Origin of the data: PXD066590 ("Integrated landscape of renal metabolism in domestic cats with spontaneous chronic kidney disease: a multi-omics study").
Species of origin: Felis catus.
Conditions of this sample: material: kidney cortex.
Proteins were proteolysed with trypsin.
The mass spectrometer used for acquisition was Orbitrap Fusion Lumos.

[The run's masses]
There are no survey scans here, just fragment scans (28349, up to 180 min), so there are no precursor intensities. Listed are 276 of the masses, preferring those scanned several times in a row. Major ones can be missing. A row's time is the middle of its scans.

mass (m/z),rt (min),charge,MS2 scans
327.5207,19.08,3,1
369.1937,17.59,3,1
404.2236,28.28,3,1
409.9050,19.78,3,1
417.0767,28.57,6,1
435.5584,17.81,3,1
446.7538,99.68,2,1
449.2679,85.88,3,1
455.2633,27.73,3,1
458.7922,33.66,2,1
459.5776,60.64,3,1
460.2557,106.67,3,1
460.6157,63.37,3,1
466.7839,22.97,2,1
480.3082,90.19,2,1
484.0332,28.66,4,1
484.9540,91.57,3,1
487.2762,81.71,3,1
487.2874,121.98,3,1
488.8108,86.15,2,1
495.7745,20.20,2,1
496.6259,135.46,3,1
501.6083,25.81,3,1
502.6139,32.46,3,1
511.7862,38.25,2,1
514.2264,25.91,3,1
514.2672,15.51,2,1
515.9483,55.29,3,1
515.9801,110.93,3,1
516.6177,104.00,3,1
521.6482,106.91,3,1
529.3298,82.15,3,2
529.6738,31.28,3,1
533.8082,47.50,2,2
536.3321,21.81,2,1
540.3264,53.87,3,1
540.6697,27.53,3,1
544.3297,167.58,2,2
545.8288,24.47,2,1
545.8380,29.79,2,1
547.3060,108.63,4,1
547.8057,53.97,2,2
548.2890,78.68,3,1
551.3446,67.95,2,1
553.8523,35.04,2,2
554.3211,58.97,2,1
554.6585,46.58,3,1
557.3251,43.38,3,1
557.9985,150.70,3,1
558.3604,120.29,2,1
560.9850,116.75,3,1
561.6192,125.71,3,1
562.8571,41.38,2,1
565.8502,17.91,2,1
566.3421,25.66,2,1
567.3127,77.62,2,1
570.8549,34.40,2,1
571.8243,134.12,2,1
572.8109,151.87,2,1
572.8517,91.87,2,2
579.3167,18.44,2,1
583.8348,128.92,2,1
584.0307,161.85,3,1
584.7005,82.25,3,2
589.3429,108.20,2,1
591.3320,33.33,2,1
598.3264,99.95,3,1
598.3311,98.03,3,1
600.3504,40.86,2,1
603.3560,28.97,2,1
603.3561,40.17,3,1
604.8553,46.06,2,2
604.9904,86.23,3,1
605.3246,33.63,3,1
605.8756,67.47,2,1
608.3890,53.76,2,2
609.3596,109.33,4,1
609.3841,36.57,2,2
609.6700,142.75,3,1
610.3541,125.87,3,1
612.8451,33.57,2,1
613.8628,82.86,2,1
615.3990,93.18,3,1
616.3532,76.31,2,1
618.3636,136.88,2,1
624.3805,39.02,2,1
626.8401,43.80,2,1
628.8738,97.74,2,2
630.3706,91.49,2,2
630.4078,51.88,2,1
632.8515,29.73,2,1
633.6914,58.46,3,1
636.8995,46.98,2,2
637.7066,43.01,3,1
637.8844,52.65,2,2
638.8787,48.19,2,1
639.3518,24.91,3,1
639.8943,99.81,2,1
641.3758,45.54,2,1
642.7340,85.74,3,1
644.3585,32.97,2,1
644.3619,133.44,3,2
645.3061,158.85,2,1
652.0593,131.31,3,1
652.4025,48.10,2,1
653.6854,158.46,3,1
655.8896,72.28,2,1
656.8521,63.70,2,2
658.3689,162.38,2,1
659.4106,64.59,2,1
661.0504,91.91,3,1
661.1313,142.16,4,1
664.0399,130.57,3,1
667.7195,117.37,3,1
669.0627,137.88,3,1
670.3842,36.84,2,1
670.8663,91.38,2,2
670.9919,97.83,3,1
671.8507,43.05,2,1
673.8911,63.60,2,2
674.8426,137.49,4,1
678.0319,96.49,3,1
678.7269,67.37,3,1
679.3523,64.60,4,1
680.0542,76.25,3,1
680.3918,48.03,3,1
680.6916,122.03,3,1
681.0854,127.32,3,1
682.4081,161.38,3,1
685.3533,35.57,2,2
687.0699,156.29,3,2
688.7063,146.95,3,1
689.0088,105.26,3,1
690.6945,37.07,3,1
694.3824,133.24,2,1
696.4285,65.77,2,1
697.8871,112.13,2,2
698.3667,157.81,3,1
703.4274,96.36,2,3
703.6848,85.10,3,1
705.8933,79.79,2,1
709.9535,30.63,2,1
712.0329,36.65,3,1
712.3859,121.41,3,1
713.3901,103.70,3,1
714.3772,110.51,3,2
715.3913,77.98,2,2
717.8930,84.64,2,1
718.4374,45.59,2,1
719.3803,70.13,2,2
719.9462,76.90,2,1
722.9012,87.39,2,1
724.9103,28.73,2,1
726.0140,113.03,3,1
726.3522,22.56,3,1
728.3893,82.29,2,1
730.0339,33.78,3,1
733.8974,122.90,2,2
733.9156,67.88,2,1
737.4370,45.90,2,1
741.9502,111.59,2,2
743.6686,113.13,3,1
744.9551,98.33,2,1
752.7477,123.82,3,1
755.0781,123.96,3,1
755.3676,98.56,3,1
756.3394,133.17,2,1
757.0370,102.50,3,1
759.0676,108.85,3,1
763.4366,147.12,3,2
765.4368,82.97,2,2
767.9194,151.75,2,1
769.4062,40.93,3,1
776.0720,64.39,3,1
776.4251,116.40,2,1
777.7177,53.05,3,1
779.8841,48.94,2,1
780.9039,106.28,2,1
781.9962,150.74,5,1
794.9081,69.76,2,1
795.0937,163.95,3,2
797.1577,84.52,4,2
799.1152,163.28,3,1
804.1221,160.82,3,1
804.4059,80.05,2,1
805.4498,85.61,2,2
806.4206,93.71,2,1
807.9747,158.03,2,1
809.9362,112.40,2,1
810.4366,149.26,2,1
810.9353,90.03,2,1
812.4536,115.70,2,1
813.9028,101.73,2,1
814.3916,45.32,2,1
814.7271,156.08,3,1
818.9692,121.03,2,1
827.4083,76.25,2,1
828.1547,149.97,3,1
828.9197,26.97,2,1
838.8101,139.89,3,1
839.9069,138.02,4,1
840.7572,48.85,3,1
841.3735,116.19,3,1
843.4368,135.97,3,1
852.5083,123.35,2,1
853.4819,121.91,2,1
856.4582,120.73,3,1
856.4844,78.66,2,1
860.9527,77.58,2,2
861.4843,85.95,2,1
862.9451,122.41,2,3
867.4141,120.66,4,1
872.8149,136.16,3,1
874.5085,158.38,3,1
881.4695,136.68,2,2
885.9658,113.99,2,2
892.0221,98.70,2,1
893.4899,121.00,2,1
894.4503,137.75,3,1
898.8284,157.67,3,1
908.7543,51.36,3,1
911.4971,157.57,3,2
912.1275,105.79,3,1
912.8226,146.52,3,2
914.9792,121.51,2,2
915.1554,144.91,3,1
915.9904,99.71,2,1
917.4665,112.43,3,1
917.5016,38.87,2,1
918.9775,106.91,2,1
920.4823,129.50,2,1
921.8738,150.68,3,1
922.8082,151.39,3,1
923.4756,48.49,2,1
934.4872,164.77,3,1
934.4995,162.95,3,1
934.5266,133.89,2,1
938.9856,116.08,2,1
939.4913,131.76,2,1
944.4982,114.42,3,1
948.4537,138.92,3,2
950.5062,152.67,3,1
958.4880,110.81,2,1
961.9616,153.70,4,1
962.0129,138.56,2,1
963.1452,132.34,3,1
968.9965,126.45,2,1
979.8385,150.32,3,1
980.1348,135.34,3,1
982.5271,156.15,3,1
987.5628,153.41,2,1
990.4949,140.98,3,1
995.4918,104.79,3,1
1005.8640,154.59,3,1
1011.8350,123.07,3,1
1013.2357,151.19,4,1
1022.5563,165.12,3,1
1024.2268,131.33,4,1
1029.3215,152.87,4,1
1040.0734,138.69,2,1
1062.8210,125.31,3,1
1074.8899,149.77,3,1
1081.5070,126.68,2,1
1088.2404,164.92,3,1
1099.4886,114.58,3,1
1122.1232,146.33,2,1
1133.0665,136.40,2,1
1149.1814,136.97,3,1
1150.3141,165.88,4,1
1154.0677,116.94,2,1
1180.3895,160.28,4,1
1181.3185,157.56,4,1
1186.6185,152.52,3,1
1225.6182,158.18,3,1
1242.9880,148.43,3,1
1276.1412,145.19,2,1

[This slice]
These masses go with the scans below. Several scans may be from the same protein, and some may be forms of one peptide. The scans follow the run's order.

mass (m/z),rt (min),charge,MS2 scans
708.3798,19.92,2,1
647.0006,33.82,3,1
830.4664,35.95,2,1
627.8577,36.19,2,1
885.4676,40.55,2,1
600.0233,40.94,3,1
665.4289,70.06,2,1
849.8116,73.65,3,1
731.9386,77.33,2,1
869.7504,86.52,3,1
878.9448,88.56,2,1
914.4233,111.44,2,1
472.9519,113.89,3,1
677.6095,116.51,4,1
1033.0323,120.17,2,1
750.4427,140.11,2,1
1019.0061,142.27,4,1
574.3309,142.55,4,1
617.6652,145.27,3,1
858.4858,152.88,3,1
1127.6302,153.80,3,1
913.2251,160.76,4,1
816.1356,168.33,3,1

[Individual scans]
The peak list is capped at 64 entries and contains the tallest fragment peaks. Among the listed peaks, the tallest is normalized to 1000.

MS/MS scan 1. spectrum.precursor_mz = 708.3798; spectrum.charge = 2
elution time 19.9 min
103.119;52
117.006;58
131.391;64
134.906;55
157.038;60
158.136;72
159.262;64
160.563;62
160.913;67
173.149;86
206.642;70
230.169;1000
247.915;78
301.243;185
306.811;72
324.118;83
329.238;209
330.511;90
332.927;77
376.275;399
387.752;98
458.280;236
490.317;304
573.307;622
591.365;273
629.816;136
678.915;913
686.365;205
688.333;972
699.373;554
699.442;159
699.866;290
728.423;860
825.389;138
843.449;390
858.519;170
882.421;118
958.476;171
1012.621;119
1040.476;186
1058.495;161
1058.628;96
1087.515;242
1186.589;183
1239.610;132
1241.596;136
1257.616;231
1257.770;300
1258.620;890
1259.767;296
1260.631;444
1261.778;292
Annotated peaks:
y1 +K(tmt) 376.275
y2 +N 490.317
y3 +T 591.365
y4 +H 728.423
y5 +D 843.449
y6 +D 958.476
y7 +E 1087.515
b1 +(tmt)-V 329.238
b2 +E 458.280
b3 +D 573.307
b4 +D 688.333
b5 +H 825.389
b7 +TN 1040.476
a1 301.243
parent-H2O²⁺ 699.373
parent-NH3²⁺ 699.866
cleaved tag 230.169
Call: (tmt)-VEDDHTNK(tmt), 0.99
From: Thioesterase domain-containing protein (ACOT13, A0ABI7ZDU6)

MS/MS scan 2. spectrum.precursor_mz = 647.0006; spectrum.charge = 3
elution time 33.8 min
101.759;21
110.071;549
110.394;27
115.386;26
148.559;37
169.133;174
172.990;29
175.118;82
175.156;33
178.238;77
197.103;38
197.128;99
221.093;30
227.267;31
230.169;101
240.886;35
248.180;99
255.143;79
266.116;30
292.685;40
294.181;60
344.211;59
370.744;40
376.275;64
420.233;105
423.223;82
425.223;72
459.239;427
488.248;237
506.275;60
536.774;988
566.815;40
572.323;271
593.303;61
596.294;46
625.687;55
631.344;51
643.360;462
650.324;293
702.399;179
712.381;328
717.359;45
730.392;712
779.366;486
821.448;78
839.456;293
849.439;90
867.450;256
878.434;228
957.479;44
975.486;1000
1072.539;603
Annotated peaks:
y1 +R 175.118
y4 +YAP 506.275
y5 +S 593.303
y6 +G 650.324
y7 +E 779.366
y8 +V 878.434
y9 +P 975.486
y9²⁺ 488.248
y10 +P 1072.539
y10²⁺ 536.774
b1 +(tmt)-N 344.211
b2 +D 459.239
b3 +I 572.323
b4 +A 643.360
b5 +S 730.392
b6 +H 867.450
b12²⁺ 717.359
y2-NH3 255.143
y9-H2O 957.479
y11-H2O²⁺ 596.294
b5-H2O 712.381
b6-H2O 849.439
b6-H2O²⁺ 425.223
a5 702.399
a6 839.456
internal-PV-CO 169.133
internal-PV 197.128
internal-PPV 294.181
internal-PPVE 423.223
imm H 110.071
cleaved tag 230.169
Call: (tmt)-NDIASHPPVEGSYAPR, 0.99
From: Staphylococcal nuclease domain-containing protein (SND1, A0ABI7WSD9)

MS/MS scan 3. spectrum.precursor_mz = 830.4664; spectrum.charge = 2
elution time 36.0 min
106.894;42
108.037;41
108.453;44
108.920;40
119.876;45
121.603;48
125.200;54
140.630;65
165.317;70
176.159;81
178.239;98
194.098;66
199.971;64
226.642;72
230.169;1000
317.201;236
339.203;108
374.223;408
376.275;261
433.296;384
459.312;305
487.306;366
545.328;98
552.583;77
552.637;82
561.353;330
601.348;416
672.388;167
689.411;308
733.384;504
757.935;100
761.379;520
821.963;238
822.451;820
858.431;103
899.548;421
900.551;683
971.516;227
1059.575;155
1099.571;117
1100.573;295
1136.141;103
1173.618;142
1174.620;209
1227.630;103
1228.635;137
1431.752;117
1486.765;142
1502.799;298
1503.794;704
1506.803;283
Annotated peaks:
y1 +K(tmt) 376.275
y2 +G 433.296
y3 +Q 561.353
y4 +Q 689.411
y6 +PI 899.548
y7 +C(cam) 1059.575
y8 +N 1173.618
b1 +(tmt)-S 317.201
b2 +G 374.223
b3 +I 487.306
b4 +N 601.348
b5 +C(cam) 761.379
b6 +P 858.431
b7 +I 971.516
b8 +Q 1099.571
b9 +Q 1227.630
y4-NH3 672.388
a3 459.312
a5 733.384
internal-PIQ 339.203
cleaved tag 230.169
b9 M+1 1228.635
Call: (tmt)-SGINC(cam)PIQQGK(tmt), 0.99
From: NPC intracellular cholesterol transporter 2 (NPC2, M3X1L5)

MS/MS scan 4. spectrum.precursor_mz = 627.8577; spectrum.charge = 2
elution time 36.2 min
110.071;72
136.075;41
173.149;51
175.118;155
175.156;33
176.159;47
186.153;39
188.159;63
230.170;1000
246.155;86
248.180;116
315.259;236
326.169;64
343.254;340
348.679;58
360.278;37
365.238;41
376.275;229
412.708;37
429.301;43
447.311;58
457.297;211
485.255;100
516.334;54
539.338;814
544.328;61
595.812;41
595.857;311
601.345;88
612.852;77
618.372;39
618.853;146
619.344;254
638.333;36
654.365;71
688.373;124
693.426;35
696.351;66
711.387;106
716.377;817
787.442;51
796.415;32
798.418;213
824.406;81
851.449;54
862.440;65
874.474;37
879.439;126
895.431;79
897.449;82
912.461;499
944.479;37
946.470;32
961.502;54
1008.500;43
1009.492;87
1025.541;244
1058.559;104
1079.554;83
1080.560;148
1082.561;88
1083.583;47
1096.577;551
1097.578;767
Annotated peaks:
y1 +K(tmt) 376.275
y2 +Y 539.338
y3 +D 654.365
y4 +G 711.387
y5 +S 798.418
y6 +N 912.461
b1 +(tmt)-L 343.254
b2 +N 457.297
b3 +S 544.328
b4 +G 601.345
b5 +D 716.377
b6 +Y 879.439
y6-NH3 895.431
a1 315.259
a2 429.301
a3 516.334
a6 851.449
parent-H2O²⁺ 618.853
parent-NH3²⁺ 619.344
imm Y 136.075
cleaved tag 230.170
Call: (tmt)-LNSGDYK(tmt), 0.99
From: Staphylococcal nuclease domain-containing protein (SND1, A0ABI7WSD9)

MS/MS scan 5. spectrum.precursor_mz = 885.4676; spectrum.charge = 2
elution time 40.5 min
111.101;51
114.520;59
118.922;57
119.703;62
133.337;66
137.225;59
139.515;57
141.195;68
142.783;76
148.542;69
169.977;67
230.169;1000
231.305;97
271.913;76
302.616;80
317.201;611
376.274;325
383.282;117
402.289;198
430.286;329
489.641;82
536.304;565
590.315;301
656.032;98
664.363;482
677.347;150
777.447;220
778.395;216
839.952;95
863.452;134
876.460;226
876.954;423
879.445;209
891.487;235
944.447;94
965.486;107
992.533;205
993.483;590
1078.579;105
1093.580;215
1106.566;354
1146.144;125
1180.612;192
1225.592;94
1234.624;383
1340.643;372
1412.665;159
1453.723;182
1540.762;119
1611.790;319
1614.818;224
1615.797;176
Annotated peaks:
y1 +K(tmt) 376.274
y2 +C(cam) 536.304
y3 +Q 664.363
y4 +I 777.447
y5 +N 891.487
y6 +T 992.533
y7 +T 1093.580
y8 +S 1180.612
y9 +C(cam) 1340.643
y10 +I 1453.723
b1 +(tmt)-S 317.201
b2 +I 430.286
b3 +C(cam) 590.315
b4 +S 677.347
b5 +T 778.395
b6 +T 879.445
b7 +N 993.483
b8 +I 1106.566
b9 +Q 1234.624
a2 402.289
a7 965.486
a8 1078.579
parent-H2O²⁺ 876.460
parent-NH3²⁺ 876.954
cleaved tag 230.169
Call: (tmt)-SIC(cam)STTNIQC(cam)K(tmt), 0.99
From: Ribonuclease 4 (RNASE4, A0ABI7XWQ2)

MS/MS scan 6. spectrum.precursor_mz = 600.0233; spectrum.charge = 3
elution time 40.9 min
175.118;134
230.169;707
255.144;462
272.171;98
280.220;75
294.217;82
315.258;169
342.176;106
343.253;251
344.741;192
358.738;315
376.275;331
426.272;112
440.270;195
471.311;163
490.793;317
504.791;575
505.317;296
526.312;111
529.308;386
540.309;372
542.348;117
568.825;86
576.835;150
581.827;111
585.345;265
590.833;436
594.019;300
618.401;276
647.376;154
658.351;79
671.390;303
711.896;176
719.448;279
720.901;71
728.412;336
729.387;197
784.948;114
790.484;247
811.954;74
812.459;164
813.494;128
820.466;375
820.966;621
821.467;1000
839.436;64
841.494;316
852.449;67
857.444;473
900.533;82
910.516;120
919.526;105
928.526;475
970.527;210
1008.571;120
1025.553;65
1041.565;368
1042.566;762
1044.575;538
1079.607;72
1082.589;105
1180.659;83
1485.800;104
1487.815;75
Annotated peaks:
y1 +K(tmt) 376.275
y2 +E 505.317
y3 +L 618.401
y4 +T 719.448
y10²⁺ 728.412
b1 +(tmt)-L 343.253
b7 1079.607
b7²⁺ 540.309
b8 +T 1180.659
b8²⁺ 590.833
b9²⁺ +L 647.376
b10²⁺ +E 711.896
b8-H2O²⁺ 581.827
a1 315.258
parent-H2O³⁺ 594.019
cleaved tag 230.169
Call: (tmt)-LHNEISRTLEK(tmt), 0.98
From: Intraflagellar transport protein 57 homolog (IFT57, A0ABI7XCG8)
Another precursor seems to contribute: (tmt)-LQAEGLSPR [z=2] - y1 175.118, y2 272.171, b2 471.311, y5 529.308, b3 542.348, y6 658.351, b4 671.390, y7 729.387, b6 841.494, y8 857.444, b7 928.526

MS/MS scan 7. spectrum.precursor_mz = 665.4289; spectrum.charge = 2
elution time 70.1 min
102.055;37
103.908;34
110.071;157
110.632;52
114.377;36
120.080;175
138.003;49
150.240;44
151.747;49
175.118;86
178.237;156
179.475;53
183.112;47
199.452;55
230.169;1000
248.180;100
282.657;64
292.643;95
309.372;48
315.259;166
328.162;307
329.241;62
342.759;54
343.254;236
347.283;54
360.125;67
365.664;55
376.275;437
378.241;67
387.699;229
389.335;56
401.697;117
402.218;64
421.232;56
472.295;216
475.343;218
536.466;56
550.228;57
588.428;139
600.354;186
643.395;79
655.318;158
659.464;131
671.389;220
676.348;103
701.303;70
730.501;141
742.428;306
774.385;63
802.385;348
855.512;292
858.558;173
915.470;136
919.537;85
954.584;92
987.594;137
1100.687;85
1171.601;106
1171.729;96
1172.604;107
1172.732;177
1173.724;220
Annotated peaks:
y1 +K(tmt) 376.275
y2 +V 475.343
y3 +I 588.428
y4 +A 659.464
y5 +A 730.501
y6 +Q 858.558
y7 +E 987.594
b1 +(tmt)-L 343.254
b2 +E 472.295
b3 +Q 600.354
b4 +A 671.389
b5 +A 742.428
b6 +I 855.512
b7 +V 954.584
a1 315.259
a4 643.395
imm E 102.055
cleaved tag 230.169
Call: (tmt)-LEQAAIVK(tmt), 0.99
From: peptidylprolyl isomerase (FKBP5, A0ABI7ZQD1)

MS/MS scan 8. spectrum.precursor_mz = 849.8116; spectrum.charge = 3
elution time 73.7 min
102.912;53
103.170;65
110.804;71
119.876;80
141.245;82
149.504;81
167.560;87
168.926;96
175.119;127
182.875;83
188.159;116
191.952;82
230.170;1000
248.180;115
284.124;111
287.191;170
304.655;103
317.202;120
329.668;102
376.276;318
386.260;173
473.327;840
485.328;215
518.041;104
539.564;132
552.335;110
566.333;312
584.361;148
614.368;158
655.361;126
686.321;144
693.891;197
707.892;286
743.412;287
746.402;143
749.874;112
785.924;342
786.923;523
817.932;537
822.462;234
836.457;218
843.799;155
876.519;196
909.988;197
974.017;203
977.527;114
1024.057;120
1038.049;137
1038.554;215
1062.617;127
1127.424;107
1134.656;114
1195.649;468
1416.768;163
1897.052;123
Annotated peaks:
y1 +K(tmt) 376.276
y2 +P 473.327
y5 +FQQ 876.519
y7 +SV 1062.617
y11 1416.768
b1 +(tmt)-G 287.191
b2 +V 386.260
b3 +V 485.328
b4 +E 614.368
b6²⁺ +C(cam)K(tmt) 566.333
b9²⁺ +PGE 707.892
b10²⁺ +A 743.412
b11²⁺ +S 786.923
b12²⁺ +V 836.457
b13²⁺ +F 909.988
b14²⁺ +Q 974.017
b15²⁺ +Q 1038.049
y3-NH3 584.361
parent-H2O³⁺ 843.799
internal-PGE 284.124
internal-VEC(cam)K(tmt) 746.402
cleaved tag 230.170
b15²⁺ M+1 1038.554
Call: (tmt)-GVVEC(cam)K(tmt)PGEASVFQQPK(tmt), 0.99
From: Exocyst complex component 2 (EXOC2, A0ABI8A8Z5)

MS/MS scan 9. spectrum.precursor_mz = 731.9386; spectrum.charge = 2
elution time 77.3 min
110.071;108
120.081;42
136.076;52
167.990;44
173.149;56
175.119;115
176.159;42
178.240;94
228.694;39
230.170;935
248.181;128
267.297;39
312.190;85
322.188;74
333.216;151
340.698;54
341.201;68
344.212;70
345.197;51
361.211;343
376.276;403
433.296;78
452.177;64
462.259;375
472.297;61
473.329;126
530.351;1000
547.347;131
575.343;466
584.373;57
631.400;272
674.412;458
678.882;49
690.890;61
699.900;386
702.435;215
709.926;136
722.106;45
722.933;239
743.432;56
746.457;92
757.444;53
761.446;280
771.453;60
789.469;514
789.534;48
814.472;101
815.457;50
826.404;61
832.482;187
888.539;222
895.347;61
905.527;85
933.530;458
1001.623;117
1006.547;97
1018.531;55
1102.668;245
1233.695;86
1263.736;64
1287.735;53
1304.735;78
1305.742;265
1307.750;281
Annotated peaks:
y1 +K(tmt) 376.276
y2 +G 433.296
y3 +P 530.351
y4 +T 631.400
y5 +A 702.435
y6 +S 789.469
y7 +V 888.539
y8 +L 1001.623
y9 +T 1102.668
b1 +(tmt)-M 361.211
b2 +T 462.259
b3 +L 575.343
b4 +V 674.412
b5 +S 761.446
b6 +A 832.482
b7 +T 933.530
y6-H2O 771.453
b5-H2O 743.432
b6-H2O 814.472
a1 333.216
a3 547.347
parent-H2O²⁺ 722.933
cleaved tag 230.170
Call: (tmt)-MTLVSATPGK(tmt), 0.99
From: Thioesterase domain-containing protein (ACOT13, A0ABI7ZDU6)

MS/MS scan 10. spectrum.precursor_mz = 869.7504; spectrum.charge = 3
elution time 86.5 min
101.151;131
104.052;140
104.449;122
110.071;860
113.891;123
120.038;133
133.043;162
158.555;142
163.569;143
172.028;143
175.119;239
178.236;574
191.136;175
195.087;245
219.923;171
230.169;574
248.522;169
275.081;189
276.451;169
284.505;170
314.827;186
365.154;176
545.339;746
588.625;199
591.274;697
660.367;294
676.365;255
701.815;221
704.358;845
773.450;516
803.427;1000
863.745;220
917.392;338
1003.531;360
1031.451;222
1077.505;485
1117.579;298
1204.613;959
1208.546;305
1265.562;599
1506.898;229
Annotated peaks: no ion series assigned
Call: unidentified
Several fragments fit a peptide of similar m/z: (tmt)-NSC(cam)IVC(cam)NMGHSNTEIDVASLR [z=3] - y1 175.119, y5 545.339, b3 591.274, y6 660.367, b4 704.358, y7 773.450, b5 803.427, b7 1077.505, y10 1117.579, y11 1204.613, b8 1208.546, b9 1265.562

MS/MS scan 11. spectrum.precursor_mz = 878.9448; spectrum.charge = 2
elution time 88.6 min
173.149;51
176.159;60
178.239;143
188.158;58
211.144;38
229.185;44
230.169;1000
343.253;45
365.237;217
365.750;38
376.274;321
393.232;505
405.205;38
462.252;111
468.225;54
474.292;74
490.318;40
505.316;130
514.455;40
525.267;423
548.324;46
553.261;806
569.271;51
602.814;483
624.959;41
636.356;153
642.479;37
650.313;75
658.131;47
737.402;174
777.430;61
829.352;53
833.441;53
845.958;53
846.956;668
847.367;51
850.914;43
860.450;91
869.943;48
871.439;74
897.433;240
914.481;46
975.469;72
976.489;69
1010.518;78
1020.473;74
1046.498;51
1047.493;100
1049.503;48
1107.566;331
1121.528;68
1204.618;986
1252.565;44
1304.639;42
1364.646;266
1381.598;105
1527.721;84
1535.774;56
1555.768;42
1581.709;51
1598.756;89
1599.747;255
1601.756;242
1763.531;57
Annotated peaks:
y1 +K(tmt) 376.274
y2 +E 505.316
y3 +M 636.356
y4 +T 737.402
y5 +C(cam) 897.433
y6 +L 1010.518
y7 +P 1107.566
y8 +P 1204.618
y8²⁺ 602.814
y9 +C(cam) 1364.646
b1 +(tmt)-Y 393.232
b2 +C(cam) 553.261
b3 +P 650.313
b5 +PL 860.450
b6 +C(cam) 1020.473
b7 +T 1121.528
b8 +M 1252.565
b9 +E 1381.598
a1 365.237
a2 525.267
parent-H2O²⁺ 869.943
internal-PL 211.144
internal-C(cam)PPL 468.225
internal-PPLC(cam)T 569.271
cleaved tag 230.169
Call: (tmt)-YC(cam)PPLC(cam)TMEK(tmt), 0.99
From: Acyl-CoA dehydrogenase family member 8 (ACAD8, A0ABI7XAX1)

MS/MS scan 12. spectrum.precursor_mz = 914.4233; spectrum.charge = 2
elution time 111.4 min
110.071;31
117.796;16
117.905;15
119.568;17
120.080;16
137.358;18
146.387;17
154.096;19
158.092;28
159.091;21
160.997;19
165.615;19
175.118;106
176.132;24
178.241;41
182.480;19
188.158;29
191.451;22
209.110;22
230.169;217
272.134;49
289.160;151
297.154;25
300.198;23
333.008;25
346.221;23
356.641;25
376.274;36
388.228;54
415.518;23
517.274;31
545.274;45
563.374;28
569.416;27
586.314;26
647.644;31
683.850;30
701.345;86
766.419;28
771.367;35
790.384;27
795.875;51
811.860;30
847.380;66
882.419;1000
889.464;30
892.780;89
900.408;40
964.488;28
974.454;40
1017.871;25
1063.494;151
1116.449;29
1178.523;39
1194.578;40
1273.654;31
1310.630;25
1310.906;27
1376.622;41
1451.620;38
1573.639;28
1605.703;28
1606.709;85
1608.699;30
Annotated peaks:
y1 +R 175.118
y4 +AAA 388.228
y5 +E 517.274
y7 +C(cam)I 790.384
y9 +SW 1063.494
y10 +D 1178.523
y12 +LC(cam) 1451.620
y1-NH3 158.092
b4-CH4SO 701.345
b6-CH4SO 974.454
parent-CH4SO²⁺ 882.419
imm W 159.091
cleaved tag 230.169
Call: (tmt)-M(ox)LC(cam)DSWC(cam)IEAAAR, 0.90
From: Very long-chain specific acyl-CoA dehydrogenase, mitochondrial (ACADVL, A0ABI7XMS7)

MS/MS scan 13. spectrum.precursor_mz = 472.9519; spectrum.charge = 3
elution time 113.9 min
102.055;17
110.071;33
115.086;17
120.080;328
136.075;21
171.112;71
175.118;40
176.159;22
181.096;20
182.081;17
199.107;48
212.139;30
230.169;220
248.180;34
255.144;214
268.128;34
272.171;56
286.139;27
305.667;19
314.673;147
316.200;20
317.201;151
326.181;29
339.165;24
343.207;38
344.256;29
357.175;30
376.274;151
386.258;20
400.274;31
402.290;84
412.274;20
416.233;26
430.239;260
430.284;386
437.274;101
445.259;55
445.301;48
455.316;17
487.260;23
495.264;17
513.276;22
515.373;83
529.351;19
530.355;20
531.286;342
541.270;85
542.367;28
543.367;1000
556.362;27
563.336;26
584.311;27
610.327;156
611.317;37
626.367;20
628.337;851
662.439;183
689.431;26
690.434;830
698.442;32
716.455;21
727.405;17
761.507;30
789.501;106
Annotated peaks:
y1 +R 175.118
y2 +P 272.171
y3 +A 343.207
y4 +S 430.239
y5 +T 531.286
y6 +P 628.337
y6²⁺ 314.673
y7 +V 727.405
b1 +(tmt)-S 317.201
b2 +I 430.284
b3 +L 543.367
b4 +F 690.434
b5 +V 789.501
y2-NH3 255.144
y3-NH3 326.181
y5-H2O 513.276
y6-H2O 610.327
y6-NH3 611.317
y6-H2O²⁺ 305.667
b2-H2O 412.274
a2 402.290
a3 515.373
a4 662.439
a5 761.507
internal-PT-CO 171.112
internal-PT-H2O 181.096
internal-PT 199.107
internal-PTS-H2O 268.128
internal-PTS 286.139
internal-PTSA 357.175
imm F 120.080
cleaved tag 230.169
Call: (tmt)-SILFVPTSAPR, 0.99
From: Histidine kinase/HSP90-like ATPase domain-containing protein (HSP90B1, A0ABI7Y6V5)

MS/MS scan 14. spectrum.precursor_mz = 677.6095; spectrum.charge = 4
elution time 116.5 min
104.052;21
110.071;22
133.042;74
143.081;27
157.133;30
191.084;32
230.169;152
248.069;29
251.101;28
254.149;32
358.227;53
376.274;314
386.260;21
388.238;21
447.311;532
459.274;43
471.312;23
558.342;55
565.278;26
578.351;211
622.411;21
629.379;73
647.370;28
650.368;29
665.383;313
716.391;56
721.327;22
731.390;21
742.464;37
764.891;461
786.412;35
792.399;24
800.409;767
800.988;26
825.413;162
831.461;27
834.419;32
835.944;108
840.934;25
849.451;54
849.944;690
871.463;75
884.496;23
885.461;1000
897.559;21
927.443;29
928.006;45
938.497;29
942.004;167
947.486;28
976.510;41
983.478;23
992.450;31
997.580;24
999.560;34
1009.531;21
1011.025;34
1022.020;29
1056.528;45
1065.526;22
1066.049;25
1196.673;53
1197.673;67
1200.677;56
Annotated peaks:
y1 +K(tmt) 376.274
y2 +A 447.311
y3 +M 578.351
y4 +S 665.383
y5 +C(cam) 825.413
y6 +L 938.497
y7 +A 1009.531
y15²⁺ 983.478
b2 +(tmt)-SA 388.238
b3 +A 459.274
b4 +V 558.342
b5 +A 629.379
b6 +L 742.464
b8 +QE 999.560
b12²⁺ 764.891
b13²⁺ +A 800.409
b14²⁺ +V 849.944
b15²⁺ +A 885.461
b16²⁺ +L 942.004
b17²⁺ +C(cam) 1022.020
b18²⁺ +S 1065.526
y4-H2O 647.370
b14-H2O²⁺ 840.934
b18-H2O²⁺ 1056.528
internal-AA 143.081
internal-C(cam)S 248.069
imm M 104.052
imm C(cam) 133.042
cleaved tag 230.169
Call: (tmt)-SAAVALQEEREDAVALC(cam)SMAK(tmt), 0.99
From: Acyl-CoA dehydrogenase family member 8 (ACAD8, A0ABI7XAX1)

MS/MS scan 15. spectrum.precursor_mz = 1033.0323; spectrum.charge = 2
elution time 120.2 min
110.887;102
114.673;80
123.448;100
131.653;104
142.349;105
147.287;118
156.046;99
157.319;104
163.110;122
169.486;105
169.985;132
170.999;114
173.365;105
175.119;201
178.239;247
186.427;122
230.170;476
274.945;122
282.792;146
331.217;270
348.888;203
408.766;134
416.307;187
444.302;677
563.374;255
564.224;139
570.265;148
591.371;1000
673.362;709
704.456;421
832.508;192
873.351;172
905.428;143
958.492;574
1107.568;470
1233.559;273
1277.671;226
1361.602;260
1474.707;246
Annotated peaks:
y1 +R 175.119
y5 673.362
y8 +VAD 958.492
y10 +C(cam)D 1233.559
y11 +Q 1361.602
y12 +I 1474.707
b1 +(tmt)-T 331.217
b2 +L 444.302
b3 +F 591.371
b4 +I 704.456
b5 +Q 832.508
b7 +C(cam)D 1107.568
b9 +VA 1277.671
a2 416.307
a3 563.374
cleaved tag 230.170
Call: (tmt)-TLFIQC(cam)DVADQEQLR, 0.99
From: 15-hydroxyprostaglandin dehydrogenase [NAD(+)] (HIBADH, A0ABI7WT88)

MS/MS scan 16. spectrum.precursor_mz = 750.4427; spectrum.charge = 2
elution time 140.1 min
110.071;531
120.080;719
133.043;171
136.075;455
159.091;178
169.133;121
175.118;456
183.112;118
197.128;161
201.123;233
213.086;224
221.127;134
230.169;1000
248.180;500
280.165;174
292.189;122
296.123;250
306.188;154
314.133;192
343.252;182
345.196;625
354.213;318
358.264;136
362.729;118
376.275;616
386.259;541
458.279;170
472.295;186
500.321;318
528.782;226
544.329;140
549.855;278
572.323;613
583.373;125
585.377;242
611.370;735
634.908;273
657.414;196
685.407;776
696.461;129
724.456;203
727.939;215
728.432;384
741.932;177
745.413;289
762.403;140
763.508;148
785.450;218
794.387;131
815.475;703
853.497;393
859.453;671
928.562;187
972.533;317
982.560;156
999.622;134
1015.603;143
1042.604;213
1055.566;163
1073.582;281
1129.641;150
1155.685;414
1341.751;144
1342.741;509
Annotated peaks:
y1 +R 175.118
y7 815.475
y8 +L 928.562
y9 +N 1042.604
y10 +L 1155.685
b1 +(tmt)-D 345.196
b2 +L 458.279
b3 +N 572.323
b4 +L 685.407
b8 1129.641
y3-NH3 354.213
a3 544.329
a4 657.414
parent-NH3²⁺ 741.932
imm F 120.080
cleaved tag 230.169
Call: (tmt)-DLNLPVTFPVR, 0.99
From: Menorin-like domain-containing protein (FAM151B, A0ABI7YVE6)

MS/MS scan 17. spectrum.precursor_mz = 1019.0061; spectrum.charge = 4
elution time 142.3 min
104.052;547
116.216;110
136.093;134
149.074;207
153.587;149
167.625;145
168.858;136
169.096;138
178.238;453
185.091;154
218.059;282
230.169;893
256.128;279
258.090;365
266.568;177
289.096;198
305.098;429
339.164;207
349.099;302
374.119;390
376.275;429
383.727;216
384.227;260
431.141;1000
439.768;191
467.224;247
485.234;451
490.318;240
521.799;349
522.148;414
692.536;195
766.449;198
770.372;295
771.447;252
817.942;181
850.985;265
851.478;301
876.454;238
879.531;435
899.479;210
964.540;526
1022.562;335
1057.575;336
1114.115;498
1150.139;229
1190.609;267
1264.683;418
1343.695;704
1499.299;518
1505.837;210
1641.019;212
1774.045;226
Annotated peaks:
y1 +K(tmt) 376.275
y2 +N 490.318
y5 +EQE 876.454
y9 1343.695
y10²⁺ +K(tmt) 850.985
y12²⁺ +QV 964.540
y14²⁺ +AD 1057.575
y15²⁺ +I 1114.115
b2 +(ac)-MM 305.098
b4 +C(cam)G 522.148
internal-APS 256.128
internal-C(cam)GA 289.096
internal-MC(cam)G 349.099
internal-PSATQ 485.234
imm M 104.052
cleaved tag 230.169
Call: (ac)-MMC(cam)GAPSATQPATAETQAIADQVK(tmt)PQLEEQENK(tmt), 0.90
From: Cystatin domain-containing protein (CSTB, A0ABI7XP06)

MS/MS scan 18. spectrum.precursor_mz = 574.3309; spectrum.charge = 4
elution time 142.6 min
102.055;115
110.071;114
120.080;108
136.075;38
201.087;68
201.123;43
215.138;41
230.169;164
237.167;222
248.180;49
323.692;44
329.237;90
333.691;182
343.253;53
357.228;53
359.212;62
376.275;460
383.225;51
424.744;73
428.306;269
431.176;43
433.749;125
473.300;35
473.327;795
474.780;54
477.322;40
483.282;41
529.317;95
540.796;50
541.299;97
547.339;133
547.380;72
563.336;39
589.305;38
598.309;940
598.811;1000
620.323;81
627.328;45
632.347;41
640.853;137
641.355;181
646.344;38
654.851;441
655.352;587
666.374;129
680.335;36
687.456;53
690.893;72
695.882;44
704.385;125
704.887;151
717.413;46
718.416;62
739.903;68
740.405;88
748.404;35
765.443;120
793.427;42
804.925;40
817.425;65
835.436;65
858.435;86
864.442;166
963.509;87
Annotated peaks:
y1 +K(tmt) 376.275
y2 +P 473.327
y2²⁺ 237.167
y4 +IT 687.456
y15³⁺ 632.347
b3 +(tmt)-GLE 529.317
b4 +H 666.374
b4²⁺ 333.691
b5 +V 765.443
b5²⁺ 383.225
b6²⁺ +T 433.749
b7²⁺ +V 483.282
b8²⁺ +D 540.796
b9²⁺ +D 598.309
b10²⁺ +L 654.851
b11²⁺ +V 704.385
b12²⁺ +A 739.903
b6-H2O²⁺ 424.744
b9-H2O²⁺ 589.305
internal-AE 201.087
internal-VT 201.123
internal-IT 215.138
internal-TVDD 431.176
imm E 102.055
imm H 110.071
cleaved tag 230.169
b9²⁺ M+1 598.811
b10²⁺ M+1 655.352
b11²⁺ M+1 704.887
b12²⁺ M+1 740.405
Call: (tmt)-GLEHVTVDDLVAEITPK(tmt), 0.99
From: Transcription and mRNA export factor ENY2 (ENY2, A0ABI7WH25)

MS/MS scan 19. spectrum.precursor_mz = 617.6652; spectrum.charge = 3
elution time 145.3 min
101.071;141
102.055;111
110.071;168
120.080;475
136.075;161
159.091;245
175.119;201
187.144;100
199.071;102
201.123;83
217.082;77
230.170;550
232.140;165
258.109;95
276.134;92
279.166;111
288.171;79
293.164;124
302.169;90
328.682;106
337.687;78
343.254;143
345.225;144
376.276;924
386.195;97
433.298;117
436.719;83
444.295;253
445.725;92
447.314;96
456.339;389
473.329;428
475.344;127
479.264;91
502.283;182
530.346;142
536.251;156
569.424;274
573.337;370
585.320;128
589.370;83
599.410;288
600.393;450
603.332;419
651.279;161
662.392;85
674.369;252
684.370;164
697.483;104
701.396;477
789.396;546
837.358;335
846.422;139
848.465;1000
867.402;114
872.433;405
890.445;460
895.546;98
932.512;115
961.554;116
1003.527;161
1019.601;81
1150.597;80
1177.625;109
Annotated peaks:
y1 +R 175.119
y2 +G 232.140
y3 +L 345.225
y4 +V 444.295
y5 +E 573.337
y6 +Q 701.396
y7 +F 848.465
y8 +L 961.554
y10 +DT 1177.625
b3 +(tmt)-ASN 502.283
b4 +T 603.332
b5 +A 674.369
b6 +D 789.396
b7 +T 890.445
b8 +L 1003.527
b9 +F 1150.597
y6-NH3 684.370
b4-H2O 585.320
b7-H2O 872.433
internal-DT-H2O 199.071
internal-DT 217.082
internal-QE 258.109
internal-FQ 276.134
imm Q 101.071
imm E 102.055
imm F 120.080
cleaved tag 230.170
Call: (tmt)-ASNTADTLFQEVLGR, 0.99
From: Exocyst complex component 2 (EXOC2, A0ABI8A8Z5)
Another precursor seems to contribute: (tmt)-LLIQESVWDETMR [z=3] - b2 456.339, y4 536.251, b3 569.424, y5 651.279, b4 697.483, y6 837.358

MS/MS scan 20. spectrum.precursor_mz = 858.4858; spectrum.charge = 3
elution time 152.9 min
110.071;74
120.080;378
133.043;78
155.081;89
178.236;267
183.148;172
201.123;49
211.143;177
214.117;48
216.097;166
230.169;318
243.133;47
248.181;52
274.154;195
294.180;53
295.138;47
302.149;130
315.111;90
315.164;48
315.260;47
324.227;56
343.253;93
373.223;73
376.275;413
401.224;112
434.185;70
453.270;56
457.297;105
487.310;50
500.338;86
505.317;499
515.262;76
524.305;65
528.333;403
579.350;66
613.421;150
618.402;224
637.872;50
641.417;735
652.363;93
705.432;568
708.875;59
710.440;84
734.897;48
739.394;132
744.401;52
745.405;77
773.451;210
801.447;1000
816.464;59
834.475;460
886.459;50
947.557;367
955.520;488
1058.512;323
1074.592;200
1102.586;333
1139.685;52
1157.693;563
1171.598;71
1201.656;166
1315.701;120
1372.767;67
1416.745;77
Annotated peaks:
y1 +K(tmt) 376.275
y2 +E 505.317
y3 +I 618.402
y4 +S 705.432
y5 +E 834.475
y6 +L 947.557
y8 +PI 1157.693
y8²⁺ 579.350
y18³⁺ 744.401
b1 +(tmt)-L 343.253
b2 +N 457.297
b3 +A 528.333
b4 +I 641.417
b5 +C(cam) 801.447
b7 +PG 955.520
b8 +F 1102.586
b9 +V 1201.656
b10 +N 1315.701
b11 +T 1416.745
y2-H2O 487.310
y5-H2O 816.464
y8-H2O 1139.685
a1 315.260
a3 500.338
a4 613.421
a5 773.451
a8 1074.592
internal-PG 155.081
internal-PI-CO 183.148
internal-SI 201.123
internal-PI 211.143
internal-VN 214.117
internal-NT 216.097
internal-LE 243.133
internal-PGF 302.149
internal-C(cam)PG 315.111
internal-VNT 315.164
internal-PIL 324.227
internal-PILE 453.270
internal-PGFVN 515.262
imm F 120.080
imm C(cam) 133.043
cleaved tag 230.169
Call: (tmt)-LNAIC(cam)PGFVNTPILESIEK(tmt), 0.99
From: 15-hydroxyprostaglandin dehydrogenase [NAD(+)] (HIBADH, A0ABI7WT88)

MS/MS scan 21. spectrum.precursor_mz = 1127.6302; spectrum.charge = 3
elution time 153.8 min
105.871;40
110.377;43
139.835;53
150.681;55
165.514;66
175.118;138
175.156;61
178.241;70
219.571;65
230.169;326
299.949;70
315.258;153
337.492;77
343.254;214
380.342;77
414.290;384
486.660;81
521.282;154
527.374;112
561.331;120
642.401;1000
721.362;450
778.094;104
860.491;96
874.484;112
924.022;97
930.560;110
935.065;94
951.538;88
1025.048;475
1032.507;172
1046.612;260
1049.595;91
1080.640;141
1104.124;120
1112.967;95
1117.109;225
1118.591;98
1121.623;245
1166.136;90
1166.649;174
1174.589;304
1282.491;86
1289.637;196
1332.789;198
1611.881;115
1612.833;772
Annotated peaks:
y1 +R 175.118
y5 561.331
y9 1049.595
y12 +LAV 1332.789
y17²⁺ 1046.612
y18²⁺ +D 1104.124
b4 930.560
b9²⁺ 874.484
b10²⁺ +V 924.022
b12²⁺ +SD 1025.048
b14²⁺ +LA 1117.109
b15²⁺ +V 1166.649
parent-H2O³⁺ 1121.623
cleaved tag 230.169
Call: (tmt)-VK(tmt)EDEDDK(tmt)TVSDLAVVLFETATLR, 0.90
From: Histidine kinase/HSP90-like ATPase domain-containing protein (HSP90B1, A0ABI7Y6V5)

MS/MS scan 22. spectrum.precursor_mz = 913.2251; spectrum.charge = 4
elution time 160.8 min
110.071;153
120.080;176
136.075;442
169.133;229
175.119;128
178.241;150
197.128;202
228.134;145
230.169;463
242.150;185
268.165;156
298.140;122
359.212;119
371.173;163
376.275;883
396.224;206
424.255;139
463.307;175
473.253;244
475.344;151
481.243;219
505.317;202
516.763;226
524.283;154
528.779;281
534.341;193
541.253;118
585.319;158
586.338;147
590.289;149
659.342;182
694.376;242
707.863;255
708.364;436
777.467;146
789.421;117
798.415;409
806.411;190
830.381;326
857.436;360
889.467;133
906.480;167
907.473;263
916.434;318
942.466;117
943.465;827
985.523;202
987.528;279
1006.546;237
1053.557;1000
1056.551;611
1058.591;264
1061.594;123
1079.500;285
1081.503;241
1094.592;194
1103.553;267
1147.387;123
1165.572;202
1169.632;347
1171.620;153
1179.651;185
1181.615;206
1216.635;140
Annotated peaks:
y1 +K(tmt) 376.275
y2 +S 463.307
y3 +A 534.341
y4 +C(cam) 694.376
y5 +Y 857.436
y7 +PV 1053.557
y8 +Q 1181.615
b1 +(tmt)-Q(deam) 359.212
b2 +N 473.253
b7 830.381
b8 +I 943.465
b9 +I 1056.551
b10 +I 1169.632
internal-GGI 228.134
internal-LAG 242.150
internal-PVA 268.165
internal-PVAQ 396.224
internal-PVAQQ 524.283
imm Y 136.075
cleaved tag 230.169
Call: (tmt)-Q(deam)NGGEGGIIINMSSLAGLMPVAQQPVYC(cam)ASK(tmt), 0.50; (tmt)-QN(deam)GGEGGIIINMSSLAGLMPVAQQPVYC(cam)ASK(tmt), 0.40
Too few site-determining ions to place the modification firmly.
From: 15-hydroxyprostaglandin dehydrogenase [NAD(+)] (HIBADH, A0ABI7WT88)

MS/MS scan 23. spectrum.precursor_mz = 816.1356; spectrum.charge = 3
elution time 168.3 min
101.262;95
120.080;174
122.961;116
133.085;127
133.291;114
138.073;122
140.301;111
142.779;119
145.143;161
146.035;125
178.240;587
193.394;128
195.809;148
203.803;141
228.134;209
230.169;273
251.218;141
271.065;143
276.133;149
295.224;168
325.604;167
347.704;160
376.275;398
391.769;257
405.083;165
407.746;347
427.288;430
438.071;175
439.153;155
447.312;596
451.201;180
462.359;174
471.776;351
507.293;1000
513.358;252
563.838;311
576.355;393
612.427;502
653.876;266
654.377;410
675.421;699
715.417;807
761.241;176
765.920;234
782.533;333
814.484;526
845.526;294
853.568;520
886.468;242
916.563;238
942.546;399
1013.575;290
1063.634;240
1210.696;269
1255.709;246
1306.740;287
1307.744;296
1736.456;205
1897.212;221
Annotated peaks:
y1 +K(tmt) 376.275
y2 +A 447.312
y3 +E 576.355
y4 +V 675.421
y6 +AV 845.526
y7 +A 916.563
y8 +F 1063.634
b5 715.417
b6 +V 814.484
b7 +Q 942.546
b8 +A 1013.575
b10 +LE 1255.709
imm F 120.080
cleaved tag 230.169
Call: (tmt)-SGELVVQALEQFAAVVEAK(tmt), 0.99
From: Very long-chain specific acyl-CoA dehydrogenase, mitochondrial (ACADVL, A0ABI7XMS7)

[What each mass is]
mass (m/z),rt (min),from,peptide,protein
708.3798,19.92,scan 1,(tmt)-VEDDHTNK(tmt),ACOT13
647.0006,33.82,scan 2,(tmt)-NDIASHPPVEGSYAPR,SND1
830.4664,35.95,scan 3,(tmt)-SGINC(cam)PIQQGK(tmt),NPC2
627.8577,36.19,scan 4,(tmt)-LNSGDYK(tmt),SND1
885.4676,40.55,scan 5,(tmt)-SIC(cam)STTNIQC(cam)K(tmt),RNASE4
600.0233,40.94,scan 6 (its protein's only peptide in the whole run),(tmt)-LHNEISRTLEK(tmt),IFT57 (rests on one peptide)
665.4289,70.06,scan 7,(tmt)-LEQAAIVK(tmt),FKBP5
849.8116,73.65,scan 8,(tmt)-GVVEC(cam)K(tmt)PGEASVFQQPK(tmt),EXOC2
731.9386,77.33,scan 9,(tmt)-MTLVSATPGK(tmt),ACOT13
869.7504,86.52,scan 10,not assigned,-
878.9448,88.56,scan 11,(tmt)-YC(cam)PPLC(cam)TMEK(tmt),ACAD8
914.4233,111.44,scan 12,(tmt)-M(ox)LC(cam)DSWC(cam)IEAAAR,ACADVL
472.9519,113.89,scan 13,(tmt)-SILFVPTSAPR,HSP90B1
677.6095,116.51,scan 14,(tmt)-SAAVALQEEREDAVALC(cam)SMAK(tmt),ACAD8
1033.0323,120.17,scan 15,(tmt)-TLFIQC(cam)DVADQEQLR,HIBADH
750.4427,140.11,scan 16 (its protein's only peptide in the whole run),(tmt)-DLNLPVTFPVR,FAM151B (rests on one peptide)
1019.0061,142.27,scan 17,(ac)-MMC(cam)GAPSATQPATAETQAIADQVK(tmt)PQLEEQENK(tmt),CSTB
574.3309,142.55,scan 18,(tmt)-GLEHVTVDDLVAEITPK(tmt),ENY2
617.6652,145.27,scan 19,(tmt)-ASNTADTLFQEVLGR,EXOC2
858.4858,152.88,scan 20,(tmt)-LNAIC(cam)PGFVNTPILESIEK(tmt),HIBADH
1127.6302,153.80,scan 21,(tmt)-VK(tmt)EDEDDK(tmt)TVSDLAVVLFETATLR,HSP90B1
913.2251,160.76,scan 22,(tmt)-Q(deam)NGGEGGIIINMSSLAGLMPVAQQPVYC(cam)ASK(tmt) (site uncertain),HIBADH
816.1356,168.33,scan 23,(tmt)-SGELVVQALEQFAAVVEAK(tmt),ACADVL

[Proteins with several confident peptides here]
- Scans 1 and 9: 2 peptides of Thioesterase domain-containing protein (ACOT13, A0ABI7ZDU6). These scans cover residues 28-37 and 44-51 of its 145 residues.
- Scans 2 and 4: 2 peptides of Staphylococcal nuclease domain-containing protein (SND1, A0ABI7WSD9). These scans cover residues 360-366 and 716-731 of its 910 residues.
- Scans 8 and 19: 2 peptides of Exocyst complex component 2 (EXOC2, A0ABI8A8Z5). These scans cover residues 249-263 and 634-650 of its 924 residues.
- Scans 11 and 14: 2 peptides of Acyl-CoA dehydrogenase family member 8 (ACAD8, A0ABI7XAX1). These scans cover residues 145-154 and 335-355 of its 415 residues.
- Scans 12 and 23: 2 peptides of Very long-chain specific acyl-CoA dehydrogenase, mitochondrial (ACADVL, A0ABI7XMS7). These scans cover residues 532-550 and 601-613 of its 655 residues.
- Scans 13 and 21: 2 peptides of Histidine kinase/HSP90-like ATPase domain-containing protein (HSP90B1, A0ABI7Y6V5). These scans cover residues 301-311 and 617-640 of its 720 residues.
- Scans 15, 20 and 22: 3 peptides of 15-hydroxyprostaglandin dehydrogenase [NAD(+)] (HIBADH, A0ABI7WT88). These scans cover residues 93-107, 160-190 and 213-231 of its 301 residues.